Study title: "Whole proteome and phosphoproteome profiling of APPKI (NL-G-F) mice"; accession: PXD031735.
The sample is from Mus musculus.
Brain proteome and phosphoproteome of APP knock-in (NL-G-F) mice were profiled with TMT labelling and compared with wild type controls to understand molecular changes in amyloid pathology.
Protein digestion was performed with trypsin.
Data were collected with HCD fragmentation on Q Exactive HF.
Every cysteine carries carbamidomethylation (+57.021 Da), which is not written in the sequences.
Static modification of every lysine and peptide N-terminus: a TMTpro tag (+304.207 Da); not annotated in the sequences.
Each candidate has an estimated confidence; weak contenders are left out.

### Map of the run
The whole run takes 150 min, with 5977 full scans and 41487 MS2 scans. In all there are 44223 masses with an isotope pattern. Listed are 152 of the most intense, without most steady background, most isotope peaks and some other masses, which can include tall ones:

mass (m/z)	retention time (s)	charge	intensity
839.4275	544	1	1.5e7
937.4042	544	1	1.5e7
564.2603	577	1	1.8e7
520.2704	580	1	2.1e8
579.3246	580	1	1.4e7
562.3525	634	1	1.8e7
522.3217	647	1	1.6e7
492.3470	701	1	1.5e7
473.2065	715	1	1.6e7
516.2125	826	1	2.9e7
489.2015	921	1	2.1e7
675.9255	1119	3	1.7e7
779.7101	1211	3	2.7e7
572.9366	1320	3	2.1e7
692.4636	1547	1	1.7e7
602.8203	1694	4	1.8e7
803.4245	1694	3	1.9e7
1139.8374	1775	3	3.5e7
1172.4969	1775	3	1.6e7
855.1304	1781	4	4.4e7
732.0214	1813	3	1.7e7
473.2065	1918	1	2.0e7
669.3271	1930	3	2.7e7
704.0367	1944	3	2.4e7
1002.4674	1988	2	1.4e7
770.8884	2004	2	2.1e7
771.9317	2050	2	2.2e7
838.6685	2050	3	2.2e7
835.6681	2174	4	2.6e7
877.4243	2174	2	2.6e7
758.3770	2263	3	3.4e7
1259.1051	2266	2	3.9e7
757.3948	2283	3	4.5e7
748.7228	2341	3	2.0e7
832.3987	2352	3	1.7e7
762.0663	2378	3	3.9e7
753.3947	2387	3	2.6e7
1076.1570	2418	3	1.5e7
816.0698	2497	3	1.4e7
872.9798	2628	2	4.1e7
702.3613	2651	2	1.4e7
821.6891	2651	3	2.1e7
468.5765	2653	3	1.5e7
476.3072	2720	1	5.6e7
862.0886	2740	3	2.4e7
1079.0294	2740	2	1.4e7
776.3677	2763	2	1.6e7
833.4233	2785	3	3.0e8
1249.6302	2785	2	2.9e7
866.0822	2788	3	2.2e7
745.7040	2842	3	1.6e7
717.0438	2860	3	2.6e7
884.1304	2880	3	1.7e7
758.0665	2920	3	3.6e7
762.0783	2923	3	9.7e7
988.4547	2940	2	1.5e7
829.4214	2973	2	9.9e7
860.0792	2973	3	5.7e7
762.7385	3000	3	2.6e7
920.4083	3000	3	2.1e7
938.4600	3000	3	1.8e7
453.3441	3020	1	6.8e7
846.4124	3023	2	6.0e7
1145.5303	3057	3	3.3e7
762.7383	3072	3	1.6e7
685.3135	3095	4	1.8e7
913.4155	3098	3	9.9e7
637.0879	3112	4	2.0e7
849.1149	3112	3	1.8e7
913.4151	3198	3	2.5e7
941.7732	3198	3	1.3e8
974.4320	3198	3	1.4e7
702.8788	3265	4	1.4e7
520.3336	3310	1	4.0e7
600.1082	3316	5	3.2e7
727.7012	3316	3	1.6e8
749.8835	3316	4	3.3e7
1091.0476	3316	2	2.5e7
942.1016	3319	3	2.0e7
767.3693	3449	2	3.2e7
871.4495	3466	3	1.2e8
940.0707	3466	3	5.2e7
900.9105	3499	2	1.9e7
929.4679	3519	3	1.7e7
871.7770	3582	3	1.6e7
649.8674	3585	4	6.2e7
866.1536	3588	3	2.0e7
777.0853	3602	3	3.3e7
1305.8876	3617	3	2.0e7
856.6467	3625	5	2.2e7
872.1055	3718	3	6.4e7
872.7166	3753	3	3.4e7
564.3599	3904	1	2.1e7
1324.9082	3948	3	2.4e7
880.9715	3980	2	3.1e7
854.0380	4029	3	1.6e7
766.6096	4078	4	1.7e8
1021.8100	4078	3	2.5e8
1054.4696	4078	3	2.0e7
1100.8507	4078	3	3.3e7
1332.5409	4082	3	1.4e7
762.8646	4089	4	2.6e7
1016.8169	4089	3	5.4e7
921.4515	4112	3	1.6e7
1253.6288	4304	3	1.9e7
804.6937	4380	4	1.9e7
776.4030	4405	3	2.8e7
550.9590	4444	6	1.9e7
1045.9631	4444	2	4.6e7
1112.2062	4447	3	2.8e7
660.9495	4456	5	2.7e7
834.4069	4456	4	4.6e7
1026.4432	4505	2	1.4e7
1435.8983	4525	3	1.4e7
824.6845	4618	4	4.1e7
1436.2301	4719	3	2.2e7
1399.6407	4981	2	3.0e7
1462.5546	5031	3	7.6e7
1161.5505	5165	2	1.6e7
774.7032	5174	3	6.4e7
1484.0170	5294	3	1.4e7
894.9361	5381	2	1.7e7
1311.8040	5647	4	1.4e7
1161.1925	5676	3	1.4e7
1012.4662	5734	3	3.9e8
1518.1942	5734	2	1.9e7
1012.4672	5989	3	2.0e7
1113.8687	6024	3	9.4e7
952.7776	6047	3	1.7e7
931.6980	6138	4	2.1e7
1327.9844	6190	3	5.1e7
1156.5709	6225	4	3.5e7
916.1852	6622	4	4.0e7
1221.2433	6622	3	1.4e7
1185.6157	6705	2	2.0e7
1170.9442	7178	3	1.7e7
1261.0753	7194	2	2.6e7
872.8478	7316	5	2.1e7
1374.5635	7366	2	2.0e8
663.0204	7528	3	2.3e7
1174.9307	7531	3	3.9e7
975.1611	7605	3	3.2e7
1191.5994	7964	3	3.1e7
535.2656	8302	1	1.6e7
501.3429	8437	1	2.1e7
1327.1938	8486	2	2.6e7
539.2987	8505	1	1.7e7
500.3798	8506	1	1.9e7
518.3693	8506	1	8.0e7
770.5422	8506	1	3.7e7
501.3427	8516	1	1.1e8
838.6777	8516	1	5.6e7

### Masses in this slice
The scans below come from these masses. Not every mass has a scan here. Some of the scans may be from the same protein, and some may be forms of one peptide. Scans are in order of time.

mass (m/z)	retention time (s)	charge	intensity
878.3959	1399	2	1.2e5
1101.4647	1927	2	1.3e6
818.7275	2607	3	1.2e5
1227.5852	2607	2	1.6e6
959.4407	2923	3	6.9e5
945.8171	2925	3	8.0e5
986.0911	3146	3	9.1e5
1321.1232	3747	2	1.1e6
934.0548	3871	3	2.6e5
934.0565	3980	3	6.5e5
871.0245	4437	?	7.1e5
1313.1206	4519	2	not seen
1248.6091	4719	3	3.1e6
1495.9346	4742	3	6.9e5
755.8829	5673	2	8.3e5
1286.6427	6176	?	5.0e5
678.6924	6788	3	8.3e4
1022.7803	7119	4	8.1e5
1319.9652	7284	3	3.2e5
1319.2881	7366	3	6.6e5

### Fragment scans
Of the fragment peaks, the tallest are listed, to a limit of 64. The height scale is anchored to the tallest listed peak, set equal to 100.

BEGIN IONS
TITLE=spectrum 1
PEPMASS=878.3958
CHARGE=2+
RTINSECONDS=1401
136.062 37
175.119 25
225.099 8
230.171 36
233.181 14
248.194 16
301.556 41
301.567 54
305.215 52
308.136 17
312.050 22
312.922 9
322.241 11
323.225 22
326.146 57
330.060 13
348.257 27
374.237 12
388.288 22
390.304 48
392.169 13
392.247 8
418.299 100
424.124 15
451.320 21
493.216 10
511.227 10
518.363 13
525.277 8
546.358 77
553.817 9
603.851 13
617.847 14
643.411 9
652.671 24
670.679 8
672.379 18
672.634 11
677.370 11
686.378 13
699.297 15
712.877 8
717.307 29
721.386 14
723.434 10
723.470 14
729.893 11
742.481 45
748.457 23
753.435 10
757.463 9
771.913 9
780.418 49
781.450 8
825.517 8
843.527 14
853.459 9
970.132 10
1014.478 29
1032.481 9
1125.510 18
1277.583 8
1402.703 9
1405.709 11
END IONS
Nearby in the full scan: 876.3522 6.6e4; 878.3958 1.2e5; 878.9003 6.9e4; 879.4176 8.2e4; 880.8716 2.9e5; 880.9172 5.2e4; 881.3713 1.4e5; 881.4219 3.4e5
Annotation: {"y3 +HS(+79.97)T": 424.124, "b1 +I": 418.299, "b2 +Q": 546.358, "b3 +P": 643.411, "b4 +V": 742.481, "b5 +T": 843.527, "y3-H3PO4": 326.146, "y5-H3PO4": 511.227, "b5-H2O": 825.517, "b8-H3PO4++": 553.817, "b9-H3PO4++": 617.847, "b10-H3PO4++": 686.378, "a1": 390.304, "a2": 518.363, "intact tag": 305.215}
Candidate peptides:
1) IQPVTHS(+79.97)GQHS(+79.97)T (0.65)
2) IQPVTHS(+79.97)GQHST(+79.97) (0.35)
Too few site-determining ions to place the modification firmly.
From: D(1A) dopamine receptor (Drd1, Q61616)

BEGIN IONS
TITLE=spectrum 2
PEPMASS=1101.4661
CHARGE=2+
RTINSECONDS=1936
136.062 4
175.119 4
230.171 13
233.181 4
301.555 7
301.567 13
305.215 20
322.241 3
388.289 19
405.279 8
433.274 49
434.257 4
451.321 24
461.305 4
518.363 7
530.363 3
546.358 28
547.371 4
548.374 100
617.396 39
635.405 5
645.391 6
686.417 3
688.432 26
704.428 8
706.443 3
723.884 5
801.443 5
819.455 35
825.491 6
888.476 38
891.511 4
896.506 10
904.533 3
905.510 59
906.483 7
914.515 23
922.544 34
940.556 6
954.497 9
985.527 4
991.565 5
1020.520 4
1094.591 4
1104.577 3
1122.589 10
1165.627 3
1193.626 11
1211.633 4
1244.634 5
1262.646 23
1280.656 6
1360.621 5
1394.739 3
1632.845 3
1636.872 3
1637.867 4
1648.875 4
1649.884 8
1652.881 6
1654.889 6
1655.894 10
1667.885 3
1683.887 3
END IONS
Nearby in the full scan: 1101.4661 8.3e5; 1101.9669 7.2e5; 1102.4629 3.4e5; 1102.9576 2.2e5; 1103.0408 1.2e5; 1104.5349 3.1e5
Annotation: no assignments
Candidate peptides: no confident match

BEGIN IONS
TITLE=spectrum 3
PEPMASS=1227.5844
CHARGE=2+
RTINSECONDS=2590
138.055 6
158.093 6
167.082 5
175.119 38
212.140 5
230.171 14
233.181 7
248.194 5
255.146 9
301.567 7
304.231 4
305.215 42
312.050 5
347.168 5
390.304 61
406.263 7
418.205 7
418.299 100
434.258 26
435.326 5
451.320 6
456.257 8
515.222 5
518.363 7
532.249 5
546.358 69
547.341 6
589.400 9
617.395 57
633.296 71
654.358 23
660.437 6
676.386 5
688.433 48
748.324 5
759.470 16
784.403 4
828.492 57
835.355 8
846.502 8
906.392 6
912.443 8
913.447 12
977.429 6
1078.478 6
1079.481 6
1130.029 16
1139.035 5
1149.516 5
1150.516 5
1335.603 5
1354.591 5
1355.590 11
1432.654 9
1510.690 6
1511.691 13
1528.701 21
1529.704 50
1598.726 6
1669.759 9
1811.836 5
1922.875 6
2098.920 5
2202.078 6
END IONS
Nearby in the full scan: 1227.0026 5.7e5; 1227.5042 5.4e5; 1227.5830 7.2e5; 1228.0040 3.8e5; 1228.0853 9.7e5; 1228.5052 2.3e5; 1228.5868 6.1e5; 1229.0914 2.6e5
Annotation: {"y1 +R": 175.119, "y3 +GD": 347.168, "y4 +A": 418.205, "y5 +N": 532.249, "y6 +T": 633.296, "y7 +D": 748.324, "y8 +S": 835.355, "y9 +A": 906.392, "y10 +A": 977.429, "y11 +T": 1078.478, "y12 +A": 1149.516, "y16": 1528.701, "b1 +I": 418.299, "b2 +Q": 546.358, "b3 +A": 617.395, "b4 +A": 688.433, "b5 +A": 759.470, "y1-NH3": 158.093, "y5-NH3": 515.222, "y16-H2O": 1510.690, "b6-H3PO4": 828.492, "a1": 390.304, "a2": 518.363, "a3": 589.400, "a4": 660.437, "intact tag": 305.215, "y11 13C": 1079.481, "y12 13C": 1150.516}
Candidate peptides:
1) IQAAAS(+79.97)PPANATAASDTNAGDR (0.99)
From: Glycogen synthase kinase-3 beta (Gsk3b, Q9WV60)

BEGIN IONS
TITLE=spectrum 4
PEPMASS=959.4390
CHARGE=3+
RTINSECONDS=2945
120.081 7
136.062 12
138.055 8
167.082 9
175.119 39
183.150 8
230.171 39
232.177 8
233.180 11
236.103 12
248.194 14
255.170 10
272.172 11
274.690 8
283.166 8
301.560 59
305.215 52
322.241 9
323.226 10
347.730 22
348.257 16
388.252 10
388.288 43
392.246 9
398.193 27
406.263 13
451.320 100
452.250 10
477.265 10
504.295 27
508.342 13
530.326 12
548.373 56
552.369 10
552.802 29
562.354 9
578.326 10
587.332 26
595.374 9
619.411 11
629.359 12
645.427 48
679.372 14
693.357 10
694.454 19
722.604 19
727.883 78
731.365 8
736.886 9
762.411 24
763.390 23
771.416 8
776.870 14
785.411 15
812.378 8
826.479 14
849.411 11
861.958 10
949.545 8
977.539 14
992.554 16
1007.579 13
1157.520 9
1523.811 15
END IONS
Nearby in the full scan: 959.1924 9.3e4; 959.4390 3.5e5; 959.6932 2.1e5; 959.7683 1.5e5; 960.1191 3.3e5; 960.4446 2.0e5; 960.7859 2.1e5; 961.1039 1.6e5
Annotation: {"y1 +R": 175.119, "y3 +SK": 694.454, "y3++": 347.730, "y6 +PTD": 1007.579, "y6++": 504.295, "b1 +M(+15.99)": 452.250, "b4 +GPS": 693.357, "b8": 1157.520, "y8-H3PO4++": 587.332, "y10-H3PO4++": 679.372, "b4-CH4SO": 629.359, "b6-H3PO4": 849.411, "a3": 578.326, "intact tag": 305.215}
Candidate peptides:
1) M(+15.99)GPSSS(+79.97)PIPS(+79.97)PSPS(+79.97)PTDSKR (0.40)
2) M(+15.99)GPSS(+79.97)SPIPS(+79.97)PSPS(+79.97)PTDSKR (0.20)
Too few site-determining ions to place the modification firmly.
From: Protein kinase C gamma type (Prkcg, P63318), if the peptide is right

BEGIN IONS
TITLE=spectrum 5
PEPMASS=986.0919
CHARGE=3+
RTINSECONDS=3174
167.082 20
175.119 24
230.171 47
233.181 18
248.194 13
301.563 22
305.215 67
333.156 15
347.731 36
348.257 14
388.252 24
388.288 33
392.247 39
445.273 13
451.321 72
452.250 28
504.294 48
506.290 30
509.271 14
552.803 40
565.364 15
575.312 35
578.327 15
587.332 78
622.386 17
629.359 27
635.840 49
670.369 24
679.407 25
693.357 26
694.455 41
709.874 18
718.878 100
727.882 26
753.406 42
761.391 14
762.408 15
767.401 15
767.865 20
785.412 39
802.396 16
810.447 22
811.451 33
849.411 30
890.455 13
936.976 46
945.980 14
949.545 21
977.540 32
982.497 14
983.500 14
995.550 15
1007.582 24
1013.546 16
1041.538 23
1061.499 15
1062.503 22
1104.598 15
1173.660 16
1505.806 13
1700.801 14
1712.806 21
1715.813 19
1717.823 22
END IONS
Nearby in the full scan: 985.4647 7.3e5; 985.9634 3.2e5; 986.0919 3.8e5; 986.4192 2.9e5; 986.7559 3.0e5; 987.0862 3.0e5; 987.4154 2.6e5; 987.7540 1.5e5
Annotation: {"y1 +R": 175.119, "y3 +SK": 694.455, "y3++": 347.731, "y6 +PTD": 1007.582, "y6++": 504.294, "b1 +M(+15.99)": 452.250, "b2 +G": 509.271, "b4 +PS": 693.357, "y8-H3PO4": 1173.660, "y8-H3PO4++": 587.332, "b2-CH4SO": 445.273, "b4-CH4SO": 629.359, "b6-H3PO4": 849.411, "a3": 578.327, "intact tag": 305.215}
Candidate peptides:
1) M(+15.99)GPSSS(+79.97)PIPS(+79.97)PS(+79.97)PS(+79.97)PTDSKR (0.55)
2) M(+15.99)GPSS(+79.97)SPIPS(+79.97)PS(+79.97)PS(+79.97)PTDSKR (0.30)
Too few site-determining ions to place the modification firmly.
From: Protein kinase C gamma type (Prkcg, P63318)

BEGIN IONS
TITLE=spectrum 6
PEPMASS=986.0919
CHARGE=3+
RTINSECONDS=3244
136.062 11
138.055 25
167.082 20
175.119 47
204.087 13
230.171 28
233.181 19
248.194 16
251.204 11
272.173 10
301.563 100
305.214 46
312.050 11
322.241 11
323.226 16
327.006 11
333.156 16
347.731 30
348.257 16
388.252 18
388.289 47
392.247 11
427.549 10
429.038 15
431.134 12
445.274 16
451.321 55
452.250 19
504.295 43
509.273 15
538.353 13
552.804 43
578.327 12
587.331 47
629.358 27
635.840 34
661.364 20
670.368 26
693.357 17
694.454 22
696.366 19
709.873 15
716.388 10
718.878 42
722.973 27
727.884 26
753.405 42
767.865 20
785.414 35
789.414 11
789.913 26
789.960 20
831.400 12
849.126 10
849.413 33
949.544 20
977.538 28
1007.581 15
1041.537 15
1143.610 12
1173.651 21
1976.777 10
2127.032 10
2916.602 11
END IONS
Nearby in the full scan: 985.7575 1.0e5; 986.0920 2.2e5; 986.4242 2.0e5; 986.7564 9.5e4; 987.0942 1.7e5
Annotation: {"y1 +R": 175.119, "y3 +SK": 694.454, "y3++": 347.731, "y6 +PTD": 1007.581, "y6++": 504.295, "b1 +M(+15.99)": 452.250, "b2 +G": 509.273, "b4 +PS": 693.357, "y8-H3PO4": 1173.651, "y8-H3PO4++": 587.331, "b2-CH4SO": 445.274, "b4-CH4SO": 629.358, "b5-CH4SO": 716.388, "b6-H3PO4": 849.413, "a3": 578.327, "intact tag": 305.214}
Candidate peptides:
1) M(+15.99)GPSSS(+79.97)PIPS(+79.97)PS(+79.97)PS(+79.97)PTDSKR (0.45)
2) M(+15.99)GPSS(+79.97)SPIPS(+79.97)PS(+79.97)PS(+79.97)PTDSKR (0.20)
Too few site-determining ions to place the modification firmly.
From: Protein kinase C gamma type (Prkcg, P63318), if the peptide is right

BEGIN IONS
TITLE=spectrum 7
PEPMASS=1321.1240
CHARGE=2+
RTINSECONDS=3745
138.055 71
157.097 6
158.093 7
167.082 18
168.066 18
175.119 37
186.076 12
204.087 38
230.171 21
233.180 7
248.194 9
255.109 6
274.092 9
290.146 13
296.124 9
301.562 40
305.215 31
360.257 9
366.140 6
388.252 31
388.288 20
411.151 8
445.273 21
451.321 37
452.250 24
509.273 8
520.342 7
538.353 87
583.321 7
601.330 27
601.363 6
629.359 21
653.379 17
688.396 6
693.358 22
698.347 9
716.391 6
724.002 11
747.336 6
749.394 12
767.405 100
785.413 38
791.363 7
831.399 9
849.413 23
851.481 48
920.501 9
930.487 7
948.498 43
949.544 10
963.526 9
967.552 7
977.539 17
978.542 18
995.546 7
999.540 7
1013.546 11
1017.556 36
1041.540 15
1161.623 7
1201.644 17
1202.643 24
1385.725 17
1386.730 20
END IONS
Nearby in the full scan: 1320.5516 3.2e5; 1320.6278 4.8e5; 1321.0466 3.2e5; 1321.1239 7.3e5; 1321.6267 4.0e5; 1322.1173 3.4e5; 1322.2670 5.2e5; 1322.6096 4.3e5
Annotation: {"y1 +K": 451.321, "y2 +S": 538.353, "y3 +D": 653.379, "y5 +PT": 851.481, "b1 +M(+15.99)": 452.250, "b2 +G": 509.273, "b4 +PS": 693.358, "y2-H2O": 520.342, "y6-H3PO4": 920.501, "y7-H3PO4": 1017.556, "y9-H3PO4": 1201.644, "y11-H3PO4": 1385.725, "b2-CH4SO": 445.273, "b4-CH4SO": 629.359, "b5-CH4SO": 716.391, "b6-H3PO4": 849.413, "intact tag": 305.215, "y9-H3PO4 13C": 1202.643, "y11-H3PO4 13C": 1386.730}
Candidate peptides:
1) M(+15.99)GPSSS(+79.97)PIPSPSPS(+79.97)PTDSK as its M+1 isotope (0.65)
2) M(+15.99)GPSS(+79.97)SPIPSPSPS(+79.97)PTDSK as its M+1 isotope (0.20)
Too few site-determining ions to place the modification firmly.
From: Protein kinase C gamma type (Prkcg, P63318)

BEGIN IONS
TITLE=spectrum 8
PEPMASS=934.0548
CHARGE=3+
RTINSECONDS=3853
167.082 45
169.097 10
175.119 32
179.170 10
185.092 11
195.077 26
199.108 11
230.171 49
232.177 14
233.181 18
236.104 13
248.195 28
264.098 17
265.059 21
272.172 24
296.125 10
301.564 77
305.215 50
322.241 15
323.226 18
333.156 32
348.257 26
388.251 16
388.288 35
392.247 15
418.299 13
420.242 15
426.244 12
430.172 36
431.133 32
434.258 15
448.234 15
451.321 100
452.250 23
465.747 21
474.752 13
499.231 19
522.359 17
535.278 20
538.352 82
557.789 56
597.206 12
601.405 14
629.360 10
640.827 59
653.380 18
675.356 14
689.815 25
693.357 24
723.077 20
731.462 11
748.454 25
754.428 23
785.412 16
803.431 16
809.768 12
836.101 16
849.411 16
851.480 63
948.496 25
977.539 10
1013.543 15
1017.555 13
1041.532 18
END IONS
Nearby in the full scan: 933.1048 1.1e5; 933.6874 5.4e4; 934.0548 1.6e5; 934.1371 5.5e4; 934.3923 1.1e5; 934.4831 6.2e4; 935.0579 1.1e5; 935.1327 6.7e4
Annotation: {"y1 +K": 451.321, "y2 +S": 538.352, "y3 +D": 653.380, "y4 +T": 754.428, "y5 +P": 851.480, "y5++": 426.244, "b1 +M(+15.99)": 452.250, "b4 +GPS": 693.357, "y7-H3PO4": 1017.555, "b4-CH4SO": 629.360, "b6-H3PO4": 849.411, "intact tag": 305.215}
Candidate peptides:
1) M(+15.99)GPSSS(+79.97)PIPS(+79.97)PS(+79.97)PS(+79.97)PTDSK (0.70)
2) M(+15.99)GPSS(+79.97)SPIPS(+79.97)PS(+79.97)PS(+79.97)PTDSK (0.15)
Too few site-determining ions to place the modification firmly.
From: Protein kinase C gamma type (Prkcg, P63318)

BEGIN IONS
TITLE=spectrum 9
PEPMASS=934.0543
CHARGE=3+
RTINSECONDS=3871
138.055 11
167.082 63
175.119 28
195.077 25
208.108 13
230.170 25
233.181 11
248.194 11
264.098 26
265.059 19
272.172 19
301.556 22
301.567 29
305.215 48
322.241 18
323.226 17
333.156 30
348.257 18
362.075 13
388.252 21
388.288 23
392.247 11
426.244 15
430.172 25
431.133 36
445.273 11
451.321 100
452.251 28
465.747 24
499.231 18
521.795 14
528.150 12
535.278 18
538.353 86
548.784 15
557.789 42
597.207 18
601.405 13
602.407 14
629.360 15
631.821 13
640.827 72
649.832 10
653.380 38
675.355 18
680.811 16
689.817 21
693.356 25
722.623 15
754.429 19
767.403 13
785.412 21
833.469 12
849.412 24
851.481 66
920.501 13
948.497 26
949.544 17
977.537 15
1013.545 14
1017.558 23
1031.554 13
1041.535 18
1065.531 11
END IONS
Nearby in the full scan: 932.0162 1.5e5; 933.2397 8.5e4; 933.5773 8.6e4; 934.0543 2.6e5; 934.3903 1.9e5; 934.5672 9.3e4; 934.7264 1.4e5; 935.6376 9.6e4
Annotation: {"y1 +K": 451.321, "y2 +S": 538.353, "y3 +D": 653.380, "y4 +T": 754.429, "y5 +P": 851.481, "y5++": 426.244, "b1 +M(+15.99)": 452.251, "b4 +GPS": 693.356, "y5-H2O": 833.469, "y6-H3PO4": 920.501, "y7-H3PO4": 1017.558, "b2-CH4SO": 445.273, "b4-CH4SO": 629.360, "b6-H3PO4": 849.412, "intact tag": 305.215}
Candidate peptides:
1) M(+15.99)GPSSS(+79.97)PIPS(+79.97)PS(+79.97)PS(+79.97)PTDSK (0.75)
2) M(+15.99)GPSS(+79.97)SPIPS(+79.97)PS(+79.97)PS(+79.97)PTDSK (0.15)
Too few site-determining ions to place the modification firmly.
From: Protein kinase C gamma type (Prkcg, P63318)

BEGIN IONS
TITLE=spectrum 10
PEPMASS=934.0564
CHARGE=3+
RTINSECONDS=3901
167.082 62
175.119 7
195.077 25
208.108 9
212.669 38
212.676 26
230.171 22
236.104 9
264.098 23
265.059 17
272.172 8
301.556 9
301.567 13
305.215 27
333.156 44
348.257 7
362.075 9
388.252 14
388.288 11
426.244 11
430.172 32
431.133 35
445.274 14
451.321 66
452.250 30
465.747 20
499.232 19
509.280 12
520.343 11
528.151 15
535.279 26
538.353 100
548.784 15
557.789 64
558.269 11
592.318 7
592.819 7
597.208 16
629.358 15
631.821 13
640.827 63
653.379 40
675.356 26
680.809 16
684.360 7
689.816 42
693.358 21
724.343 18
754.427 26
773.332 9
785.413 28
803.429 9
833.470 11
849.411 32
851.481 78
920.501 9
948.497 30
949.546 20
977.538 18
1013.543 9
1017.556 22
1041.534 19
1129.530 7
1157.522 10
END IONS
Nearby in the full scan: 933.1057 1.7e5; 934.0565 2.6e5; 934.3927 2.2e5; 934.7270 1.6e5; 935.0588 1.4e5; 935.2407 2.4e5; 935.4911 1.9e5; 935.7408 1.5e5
Annotation: {"y1 +K": 451.321, "y2 +S": 538.353, "y3 +D": 653.379, "y4 +T": 754.427, "y5 +P": 851.481, "y5++": 426.244, "y7++ +PS(+79.97)": 558.269, "b1 +M(+15.99)": 452.250, "b4 +GPS": 693.358, "b8": 1157.522, "y2-H2O": 520.343, "y5-H2O": 833.470, "y6-H3PO4": 920.501, "y7-H3PO4": 1017.556, "y11-H3PO4++": 773.332, "b2-CH4SO": 445.274, "b4-CH4SO": 629.358, "b6-H3PO4": 849.411, "a8": 1129.530, "intact tag": 305.215}
Candidate peptides:
1) M(+15.99)GPSSS(+79.97)PIPS(+79.97)PS(+79.97)PS(+79.97)PTDSK (0.80)
2) M(+15.99)GPSS(+79.97)SPIPS(+79.97)PS(+79.97)PS(+79.97)PTDSK (0.15)
Too few site-determining ions to place the modification firmly.
From: Protein kinase C gamma type (Prkcg, P63318)

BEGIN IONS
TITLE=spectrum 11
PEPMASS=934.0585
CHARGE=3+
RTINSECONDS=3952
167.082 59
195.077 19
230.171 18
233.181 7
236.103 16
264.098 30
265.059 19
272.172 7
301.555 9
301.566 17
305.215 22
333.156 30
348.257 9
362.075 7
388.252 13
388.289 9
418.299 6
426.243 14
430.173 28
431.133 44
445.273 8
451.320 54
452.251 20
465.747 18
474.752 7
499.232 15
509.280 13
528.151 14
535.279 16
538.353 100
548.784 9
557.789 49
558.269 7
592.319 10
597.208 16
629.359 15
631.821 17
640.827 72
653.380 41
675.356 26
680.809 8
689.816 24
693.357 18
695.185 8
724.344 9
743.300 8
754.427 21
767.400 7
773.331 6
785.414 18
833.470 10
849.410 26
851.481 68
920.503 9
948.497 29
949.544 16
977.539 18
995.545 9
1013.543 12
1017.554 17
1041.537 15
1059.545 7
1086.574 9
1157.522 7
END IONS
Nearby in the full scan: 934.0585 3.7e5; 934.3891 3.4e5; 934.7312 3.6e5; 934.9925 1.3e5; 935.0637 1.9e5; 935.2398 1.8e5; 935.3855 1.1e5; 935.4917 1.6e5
Annotation: {"y1 +K": 451.320, "y2 +S": 538.353, "y3 +D": 653.380, "y4 +T": 754.427, "y5 +P": 851.481, "y5++": 426.243, "y7++ +PS(+79.97)": 558.269, "b1 +M(+15.99)": 452.251, "b4 +GPS": 693.357, "b8": 1157.522, "y5-H2O": 833.470, "y6-H3PO4": 920.503, "y7-H3PO4": 1017.554, "y11-H3PO4++": 773.331, "b2-CH4SO": 445.273, "b4-CH4SO": 629.359, "b6-H3PO4": 849.410, "b8-H3PO4": 1059.545, "intact tag": 305.215}
Candidate peptides:
1) M(+15.99)GPSSS(+79.97)PIPS(+79.97)PS(+79.97)PS(+79.97)PTDSK (0.80)
2) M(+15.99)GPSS(+79.97)SPIPS(+79.97)PS(+79.97)PS(+79.97)PTDSK (0.15)
Too few site-determining ions to place the modification firmly.
From: Protein kinase C gamma type (Prkcg, P63318)

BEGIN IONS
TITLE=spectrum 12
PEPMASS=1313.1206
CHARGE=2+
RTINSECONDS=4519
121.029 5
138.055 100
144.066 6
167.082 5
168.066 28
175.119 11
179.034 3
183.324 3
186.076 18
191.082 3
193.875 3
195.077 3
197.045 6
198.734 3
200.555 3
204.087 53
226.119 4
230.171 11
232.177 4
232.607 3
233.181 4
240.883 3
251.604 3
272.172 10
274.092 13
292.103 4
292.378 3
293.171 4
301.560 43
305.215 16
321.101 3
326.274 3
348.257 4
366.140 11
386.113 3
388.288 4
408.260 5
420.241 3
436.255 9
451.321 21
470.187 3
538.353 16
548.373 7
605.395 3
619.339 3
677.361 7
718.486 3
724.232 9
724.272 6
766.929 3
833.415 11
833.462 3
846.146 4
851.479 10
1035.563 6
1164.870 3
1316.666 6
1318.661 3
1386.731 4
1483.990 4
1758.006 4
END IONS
Annotation: {"y1 +K": 451.321, "y2 +S": 538.353, "y5 +PTD": 851.479, "y7 +PS": 1035.563, "b1 +M": 436.255, "b4 +GPS": 677.361, "y5-H2O": 833.462, "b6-H3PO4": 833.415, "a1": 408.260, "intact tag": 305.215}
Candidate peptides:
1) MGPSSS(+79.97)PIPSPS(+79.97)PSPTDSK as its M+1 isotope (0.30)
2) MGPSSS(+79.97)PIPS(+79.97)PSPSPTDSK as its M+1 isotope (0.25)
3) MGPSS(+79.97)SPIPSPS(+79.97)PSPTDSK as its M+1 isotope (0.10)
4) MGPSS(+79.97)SPIPS(+79.97)PSPSPTDSK as its M+1 isotope (0.05)
Too few site-determining ions to place the modification firmly.
From: Protein kinase C gamma type (Prkcg, P63318), if the peptide is right

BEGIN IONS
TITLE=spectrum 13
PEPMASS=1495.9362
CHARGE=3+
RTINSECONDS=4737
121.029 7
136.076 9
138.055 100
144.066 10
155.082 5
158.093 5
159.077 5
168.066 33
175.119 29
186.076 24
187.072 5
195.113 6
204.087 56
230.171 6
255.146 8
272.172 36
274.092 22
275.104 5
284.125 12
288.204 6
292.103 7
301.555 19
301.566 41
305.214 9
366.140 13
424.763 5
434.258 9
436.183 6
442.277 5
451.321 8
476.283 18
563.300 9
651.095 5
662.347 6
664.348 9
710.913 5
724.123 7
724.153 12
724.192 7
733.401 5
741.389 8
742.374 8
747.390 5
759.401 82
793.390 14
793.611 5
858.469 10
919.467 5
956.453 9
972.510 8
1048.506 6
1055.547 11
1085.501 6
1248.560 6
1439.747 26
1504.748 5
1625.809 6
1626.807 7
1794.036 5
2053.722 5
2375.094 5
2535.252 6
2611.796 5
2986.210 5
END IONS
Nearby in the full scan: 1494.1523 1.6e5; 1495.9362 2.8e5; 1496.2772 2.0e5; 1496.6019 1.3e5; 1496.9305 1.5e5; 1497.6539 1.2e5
Annotation: {"y1 +R": 175.119, "y2 +L": 288.204, "y4 +ST": 476.283, "y6 +GE": 662.347, "y7 +P": 759.401, "y8 +V": 858.469, "y9 +N": 972.510, "b1 +E": 434.258, "b2 +E": 563.300, "b3 +T": 664.348, "b4 +E": 793.390, "b5 +Y": 956.453, "b6 +E": 1085.501, "b7 +Y": 1248.560, "y1-NH3": 158.093, "y7-H2O": 741.389, "y7-NH3": 742.374, "y10-CH4SO": 1055.547, "int(GEP)": 284.125, "immonium Y": 136.076, "intact tag": 305.214}
Candidate peptides:
1) EETEYEYS(+79.97)GSEEEDDSHGEEGEPSS(+79.97)IM(+15.99)NVPGESTLR as its M+1 isotope (0.15)
2) EETEYEYSGSEEEDDSHGEEGEPS(+79.97)S(+79.97)IM(+15.99)NVPGESTLR as its M+1 isotope (0.15)
3) EETEYEYS(+79.97)GSEEEDDSHGEEGEPS(+79.97)SIM(+15.99)NVPGESTLR as its M+1 isotope (0.10)
4) EETEYEYSGS(+79.97)EEEDDSHGEEGEPSS(+79.97)IM(+15.99)NVPGESTLR as its M+1 isotope (0.10)
Too few site-determining ions to place the modification firmly.
From: Misshapen-like kinase 1 (Mink1, Q9JM52), if the peptide is right

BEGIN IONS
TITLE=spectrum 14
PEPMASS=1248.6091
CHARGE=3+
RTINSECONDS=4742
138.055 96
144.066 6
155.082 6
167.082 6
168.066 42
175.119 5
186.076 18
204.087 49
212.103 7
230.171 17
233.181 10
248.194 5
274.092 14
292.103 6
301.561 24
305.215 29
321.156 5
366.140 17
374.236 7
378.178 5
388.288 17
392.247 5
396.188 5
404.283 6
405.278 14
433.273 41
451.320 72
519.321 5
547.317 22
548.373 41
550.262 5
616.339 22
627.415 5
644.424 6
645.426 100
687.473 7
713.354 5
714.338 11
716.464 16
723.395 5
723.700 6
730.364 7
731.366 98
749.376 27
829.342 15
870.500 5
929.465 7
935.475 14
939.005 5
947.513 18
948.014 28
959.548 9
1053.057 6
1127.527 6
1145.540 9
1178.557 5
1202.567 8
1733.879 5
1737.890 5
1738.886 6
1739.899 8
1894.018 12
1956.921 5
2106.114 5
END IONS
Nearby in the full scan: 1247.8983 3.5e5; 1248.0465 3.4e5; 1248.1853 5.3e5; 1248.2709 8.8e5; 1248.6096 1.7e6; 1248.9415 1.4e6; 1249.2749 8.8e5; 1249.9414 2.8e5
Annotation: {"y1 +K": 451.320, "y2 +P": 548.373, "y3 +P": 645.426, "y4 +A": 716.464, "y6 +NE": 959.548, "y14": 1894.018, "y14++": 947.513, "y16++ +PN": 1053.057, "b1 +Q": 433.273, "b2 +N": 547.317, "b4 +S(+79.97)D": 829.342, "y3-H2O": 627.415, "y14-NH3++": 939.005, "b3-H3PO4": 616.339, "b4-H3PO4": 731.366, "b6-H3PO4": 929.465, "b8-H3PO4": 1145.540, "b9-H3PO4": 1202.567, "a1": 405.278, "a2": 519.321, "int(GP)": 155.082, "int(PN)": 212.103, "int(PSPN)": 396.188, "int(PGPSPN)": 550.262, "int(PPSWVR)": 723.395, "intact tag": 305.215, "y14++ 13C": 948.014}
Candidate peptides:
1) QNS(+79.97)DPTSEGPGPSPNPPSWVRPDNEAPPK as its M+1 isotope (0.85)
2) QNSDPT(+79.97)SEGPGPSPNPPSWVRPDNEAPPK as its M+1 isotope (0.05)
3) QNSDPTS(+79.97)EGPGPSPNPPSWVRPDNEAPPK as its M+1 isotope (0.05)
Too few site-determining ions to place the modification firmly.
From: Misshapen-like kinase 1 (Mink1, Q9JM52)

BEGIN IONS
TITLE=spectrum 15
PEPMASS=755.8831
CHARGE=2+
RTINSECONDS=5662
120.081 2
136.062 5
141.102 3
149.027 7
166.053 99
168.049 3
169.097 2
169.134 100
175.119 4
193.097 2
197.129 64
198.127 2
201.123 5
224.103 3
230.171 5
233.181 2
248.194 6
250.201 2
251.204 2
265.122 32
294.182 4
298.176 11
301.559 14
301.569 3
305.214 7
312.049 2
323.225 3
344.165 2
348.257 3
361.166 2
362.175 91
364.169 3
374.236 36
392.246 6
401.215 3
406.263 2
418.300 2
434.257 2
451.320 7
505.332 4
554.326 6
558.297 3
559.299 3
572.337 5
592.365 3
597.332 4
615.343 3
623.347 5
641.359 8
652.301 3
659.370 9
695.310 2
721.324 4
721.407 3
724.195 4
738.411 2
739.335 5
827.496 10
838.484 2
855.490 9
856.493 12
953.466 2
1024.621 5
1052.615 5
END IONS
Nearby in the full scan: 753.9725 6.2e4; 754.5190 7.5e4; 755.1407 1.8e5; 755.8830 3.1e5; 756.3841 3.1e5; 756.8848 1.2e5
Annotation: {"y1 +M(+15.99)": 166.053, "y2 +V": 265.122, "y3 +P": 362.175, "y5 +PV": 558.297, "b1 +S": 392.246, "b6": 953.466, "y2-CH4SO": 201.123, "y3-CH4SO": 298.176, "y3-H2O": 344.165, "b3-H2O": 572.337, "b4-H3PO4": 659.370, "b4-H2O": 739.335, "b6-H3PO4": 855.490, "int(PVP)": 294.182, "intact tag": 305.214}
Candidate peptides:
1) SPTS(+79.97)PVPVPVM(+15.99) (0.40)
2) S(+79.97)PTSPVPVPVM(+15.99) (0.35)
3) SPT(+79.97)SPVPVPVM(+15.99) (0.25)
Too few site-determining ions to place the modification firmly.
From: Protein kinase C gamma type (Prkcg, P63318)

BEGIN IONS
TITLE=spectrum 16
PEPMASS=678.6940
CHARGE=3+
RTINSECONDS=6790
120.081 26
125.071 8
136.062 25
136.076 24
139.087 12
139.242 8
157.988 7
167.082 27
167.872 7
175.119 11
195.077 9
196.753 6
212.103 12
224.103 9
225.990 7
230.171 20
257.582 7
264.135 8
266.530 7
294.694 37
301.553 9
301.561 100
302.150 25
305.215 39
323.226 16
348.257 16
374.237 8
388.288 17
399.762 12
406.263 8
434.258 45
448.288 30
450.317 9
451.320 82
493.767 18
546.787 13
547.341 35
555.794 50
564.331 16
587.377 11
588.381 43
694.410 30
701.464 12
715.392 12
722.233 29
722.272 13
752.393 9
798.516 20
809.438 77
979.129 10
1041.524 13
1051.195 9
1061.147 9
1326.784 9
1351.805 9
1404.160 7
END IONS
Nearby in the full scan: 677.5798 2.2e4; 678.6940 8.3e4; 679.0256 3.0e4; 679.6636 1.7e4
Annotation: {"y1 +K": 451.320, "y2 +H": 588.381, "y2++": 294.694, "y3 +L": 701.464, "y4 +P": 798.516, "y4++": 399.762, "y5++ +P": 448.288, "b1 +E": 434.258, "b2 +L": 547.341, "b3 +F": 694.410, "b4 +D": 809.438, "y7-H3PO4++": 564.331, "b6-H3PO4": 1041.524, "a1": 406.263, "immonium F": 120.081, "immonium Y": 136.076, "intact tag": 305.215}
Candidate peptides:
1) ELFDYS(+79.97)PPLHK (0.99)
From: Bcl-2-associated transcription factor 1 (Bclaf1, Q8K019)

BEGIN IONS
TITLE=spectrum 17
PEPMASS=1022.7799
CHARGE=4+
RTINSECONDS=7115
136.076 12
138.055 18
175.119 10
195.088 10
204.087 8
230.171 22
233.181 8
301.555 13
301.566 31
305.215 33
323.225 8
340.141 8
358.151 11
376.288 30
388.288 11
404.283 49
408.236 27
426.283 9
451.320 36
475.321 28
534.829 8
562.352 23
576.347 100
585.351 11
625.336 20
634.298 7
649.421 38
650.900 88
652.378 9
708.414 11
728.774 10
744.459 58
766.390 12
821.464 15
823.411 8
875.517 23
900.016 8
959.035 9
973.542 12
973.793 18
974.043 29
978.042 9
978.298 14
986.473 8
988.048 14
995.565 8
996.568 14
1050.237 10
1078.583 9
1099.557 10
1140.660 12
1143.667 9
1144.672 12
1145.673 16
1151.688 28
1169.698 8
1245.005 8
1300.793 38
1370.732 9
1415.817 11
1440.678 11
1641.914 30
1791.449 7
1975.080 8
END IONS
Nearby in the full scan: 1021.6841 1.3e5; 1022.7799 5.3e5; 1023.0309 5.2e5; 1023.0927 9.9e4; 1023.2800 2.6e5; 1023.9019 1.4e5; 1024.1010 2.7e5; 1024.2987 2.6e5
Annotation: {"y1 +K": 451.320, "y3 +PT": 649.421, "y5 +PE": 875.517, "y9": 1300.793, "y9++": 650.900, "y10 +N(+0.98)": 1415.817, "y10++": 708.414, "y12 +PE": 1641.914, "y12++": 821.464, "y15 +GYL": 1975.080, "y15++": 988.048, "b1 +V": 404.283, "b2 +A": 475.321, "b3 +S": 562.352, "b5-H2O": 744.459, "b8-H2O++": 534.829, "b9-H3PO4": 1169.698, "b9-H3PO4++": 585.351, "b9-H2O++": 625.336, "a1": 376.288, "int(HG)": 195.088, "int(YHG)": 358.151, "int(GVLR)": 426.283, "immonium Y": 136.076, "intact tag": 305.215}
Candidate peptides:
1) VASLSPART(+79.97)PPAS(+79.97)LYHGYLPEN(+0.98)GVLRPEPTK as its M+1 isotope (0.90)
From: Synaptopodin (Synpo, Q8CC35)

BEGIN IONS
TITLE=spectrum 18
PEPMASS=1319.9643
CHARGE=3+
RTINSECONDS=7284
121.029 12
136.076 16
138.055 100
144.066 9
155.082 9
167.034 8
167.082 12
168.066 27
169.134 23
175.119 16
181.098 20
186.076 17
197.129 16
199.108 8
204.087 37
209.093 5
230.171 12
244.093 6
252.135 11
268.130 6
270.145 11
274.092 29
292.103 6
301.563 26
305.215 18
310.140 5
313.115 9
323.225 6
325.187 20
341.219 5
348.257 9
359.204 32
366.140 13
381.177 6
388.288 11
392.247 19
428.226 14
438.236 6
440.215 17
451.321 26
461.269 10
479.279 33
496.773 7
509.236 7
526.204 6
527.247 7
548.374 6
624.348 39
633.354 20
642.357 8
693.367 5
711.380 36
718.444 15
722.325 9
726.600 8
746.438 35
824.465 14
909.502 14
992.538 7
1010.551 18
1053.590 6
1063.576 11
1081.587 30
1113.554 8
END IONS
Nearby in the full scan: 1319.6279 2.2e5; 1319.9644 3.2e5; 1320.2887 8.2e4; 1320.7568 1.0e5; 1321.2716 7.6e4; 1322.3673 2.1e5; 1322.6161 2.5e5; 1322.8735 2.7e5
Annotation: {"y1 +R": 175.119, "y3 +PS": 359.204, "y4 +S(+79.97)": 526.204, "y6 +PV": 722.325, "b1 +S": 392.247, "b2 +S": 479.279, "b4 +PG": 633.354, "b5 +L": 746.438, "b6 +Y": 909.502, "b7 +T": 1010.551, "b8 +A": 1081.587, "y4-H3PO4": 428.226, "y6-H3PO4": 624.348, "y7-H3PO4": 711.380, "y8-H3PO4": 824.465, "y11-H3PO4": 1113.554, "b2-H2O": 461.269, "b7-H2O": 992.538, "b8-H2O": 1063.576, "a5": 718.444, "a8": 1053.590, "int(TAP-H2O)": 252.135, "int(TAP)": 270.145, "int(PVQ)": 325.187, "int(PVQD)": 440.215, "int(PVQDS)": 527.247, "immonium Y": 136.076, "intact tag": 305.215}
Candidate peptides:
1) SSPGLYTAPVQDSLQPTAVS(+79.97)PTYSSDISPVS(+79.97)PSR as its M+2 isotope (0.40)
2) SSPGLYTAPVQDSLQPTAVSPT(+79.97)YSSDISPVS(+79.97)PSR as its M+2 isotope (0.10)
3) SSPGLYTAPVQDS(+79.97)LQPTAVSPTYSSDISPVS(+79.97)PSR as its M+2 isotope (0.10)
4) SSPGLYTAPVQDSLQPTAVSPTY(+79.97)SSDISPVS(+79.97)PSR as its M+2 isotope (0.10)
Too few site-determining ions to place the modification firmly.
From: Synaptopodin (Synpo, Q8CC35), if the peptide is right

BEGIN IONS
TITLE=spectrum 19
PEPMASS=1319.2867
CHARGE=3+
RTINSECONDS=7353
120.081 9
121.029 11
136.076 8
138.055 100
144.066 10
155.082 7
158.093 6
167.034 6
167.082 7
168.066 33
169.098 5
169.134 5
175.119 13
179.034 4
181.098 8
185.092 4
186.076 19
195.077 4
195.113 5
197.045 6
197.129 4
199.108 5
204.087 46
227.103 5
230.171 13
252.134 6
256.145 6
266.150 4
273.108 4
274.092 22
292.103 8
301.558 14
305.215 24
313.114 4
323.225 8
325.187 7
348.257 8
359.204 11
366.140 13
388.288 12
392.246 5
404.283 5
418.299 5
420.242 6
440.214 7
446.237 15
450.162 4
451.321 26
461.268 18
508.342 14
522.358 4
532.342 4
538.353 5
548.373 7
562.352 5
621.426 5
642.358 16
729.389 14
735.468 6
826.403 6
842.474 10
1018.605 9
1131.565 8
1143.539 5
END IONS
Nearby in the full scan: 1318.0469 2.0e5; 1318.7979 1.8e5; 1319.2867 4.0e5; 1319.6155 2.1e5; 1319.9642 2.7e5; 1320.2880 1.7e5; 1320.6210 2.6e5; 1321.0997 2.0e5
Annotation: {"y1 +R": 175.119, "y3 +PS": 359.204, "y4 +S": 446.237, "y6 +PV": 642.358, "y7 +S": 729.389, "y8 +I": 842.474, "y11 +SSD": 1131.565, "b1 +S": 392.246, "b5": 826.403, "y1-NH3": 158.093, "b2-H3PO4": 461.268, "b8-H2O": 1143.539, "immonium Y": 136.076, "intact tag": 305.215}
Candidate peptides:
1) SS(+79.97)PGLYTAPVQDSLQPTAVS(+79.97)PTYSSDISPVSPSR (0.30)
2) SS(+79.97)PGLY(+79.97)TAPVQDSLQPTAVSPTYSSDISPVSPSR (0.25)
3) SS(+79.97)PGLYT(+79.97)APVQDSLQPTAVSPTYSSDISPVSPSR (0.15)
4) SS(+79.97)PGLYTAPVQDS(+79.97)LQPTAVSPTYSSDISPVSPSR (0.05)
Too few site-determining ions to place the modification firmly.
From: Synaptopodin (Synpo, Q8CC35), if the peptide is right

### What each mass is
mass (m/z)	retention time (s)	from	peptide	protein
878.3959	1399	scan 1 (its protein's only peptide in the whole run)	IQPVTHS(+79.97)GQHS(+79.97)T (site uncertain)	Drd1 (rests on one peptide)
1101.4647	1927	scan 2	no label	-
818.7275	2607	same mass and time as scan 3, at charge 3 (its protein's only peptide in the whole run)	IQAAAS(+79.97)PPANATAASDTNAGDR	Gsk3b (rests on one peptide)
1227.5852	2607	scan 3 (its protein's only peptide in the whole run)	IQAAAS(+79.97)PPANATAASDTNAGDR	Gsk3b (rests on one peptide)
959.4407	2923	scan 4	M(+15.99)GPSSS(+79.97)PIPS(+79.97)PSPS(+79.97)PTDSKR (only a guess)	Prkcg, if the peptide is right
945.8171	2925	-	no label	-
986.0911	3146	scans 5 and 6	M(+15.99)GPSSS(+79.97)PIPS(+79.97)PS(+79.97)PS(+79.97)PTDSKR (site uncertain)	Prkcg
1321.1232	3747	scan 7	M(+15.99)GPSSS(+79.97)PIPSPSPS(+79.97)PTDSK as its M+1 isotope (site uncertain)	Prkcg
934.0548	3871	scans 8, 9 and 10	M(+15.99)GPSSS(+79.97)PIPS(+79.97)PS(+79.97)PS(+79.97)PTDSK (site uncertain)	Prkcg
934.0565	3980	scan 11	M(+15.99)GPSSS(+79.97)PIPS(+79.97)PS(+79.97)PS(+79.97)PTDSK (site uncertain)	Prkcg
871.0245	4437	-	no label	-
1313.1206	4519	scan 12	MGPSSS(+79.97)PIPSPS(+79.97)PSPTDSK as its M+1 isotope (only a guess)	Prkcg, if the peptide is right
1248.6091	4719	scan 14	QNS(+79.97)DPTSEGPGPSPNPPSWVRPDNEAPPK as its M+1 isotope (site uncertain)	Mink1
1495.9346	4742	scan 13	EETEYEYS(+79.97)GSEEEDDSHGEEGEPSS(+79.97)IM(+15.99)NVPGESTLR as its M+1 isotope (only a guess)	Mink1, if the peptide is right
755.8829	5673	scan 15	SPTS(+79.97)PVPVPVM(+15.99) (site uncertain)	Prkcg
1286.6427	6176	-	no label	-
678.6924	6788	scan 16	ELFDYS(+79.97)PPLHK	Bclaf1
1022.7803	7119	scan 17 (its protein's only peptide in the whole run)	VASLSPART(+79.97)PPAS(+79.97)LYHGYLPEN(+0.98)GVLRPEPTK as its M+1 isotope	Synpo (rests on one peptide)
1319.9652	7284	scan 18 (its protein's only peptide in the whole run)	SSPGLYTAPVQDSLQPTAVS(+79.97)PTYSSDISPVS(+79.97)PSR as its M+2 isotope (only a guess)	Synpo, if the peptide is right (rests on one peptide)
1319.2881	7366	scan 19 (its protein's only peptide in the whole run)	SS(+79.97)PGLYTAPVQDSLQPTAVS(+79.97)PTYSSDISPVSPSR (only a guess)	Synpo, if the peptide is right (rests on one peptide)

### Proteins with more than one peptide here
- Scans 5, 7, 8, 9, 10, 11 and 15: 3 peptides of Protein kinase C gamma type (Prkcg, P63318). These scans cover residues 317-336 and 687-697 of its 697 residues. Scans 4, 6 and 12 may belong here too.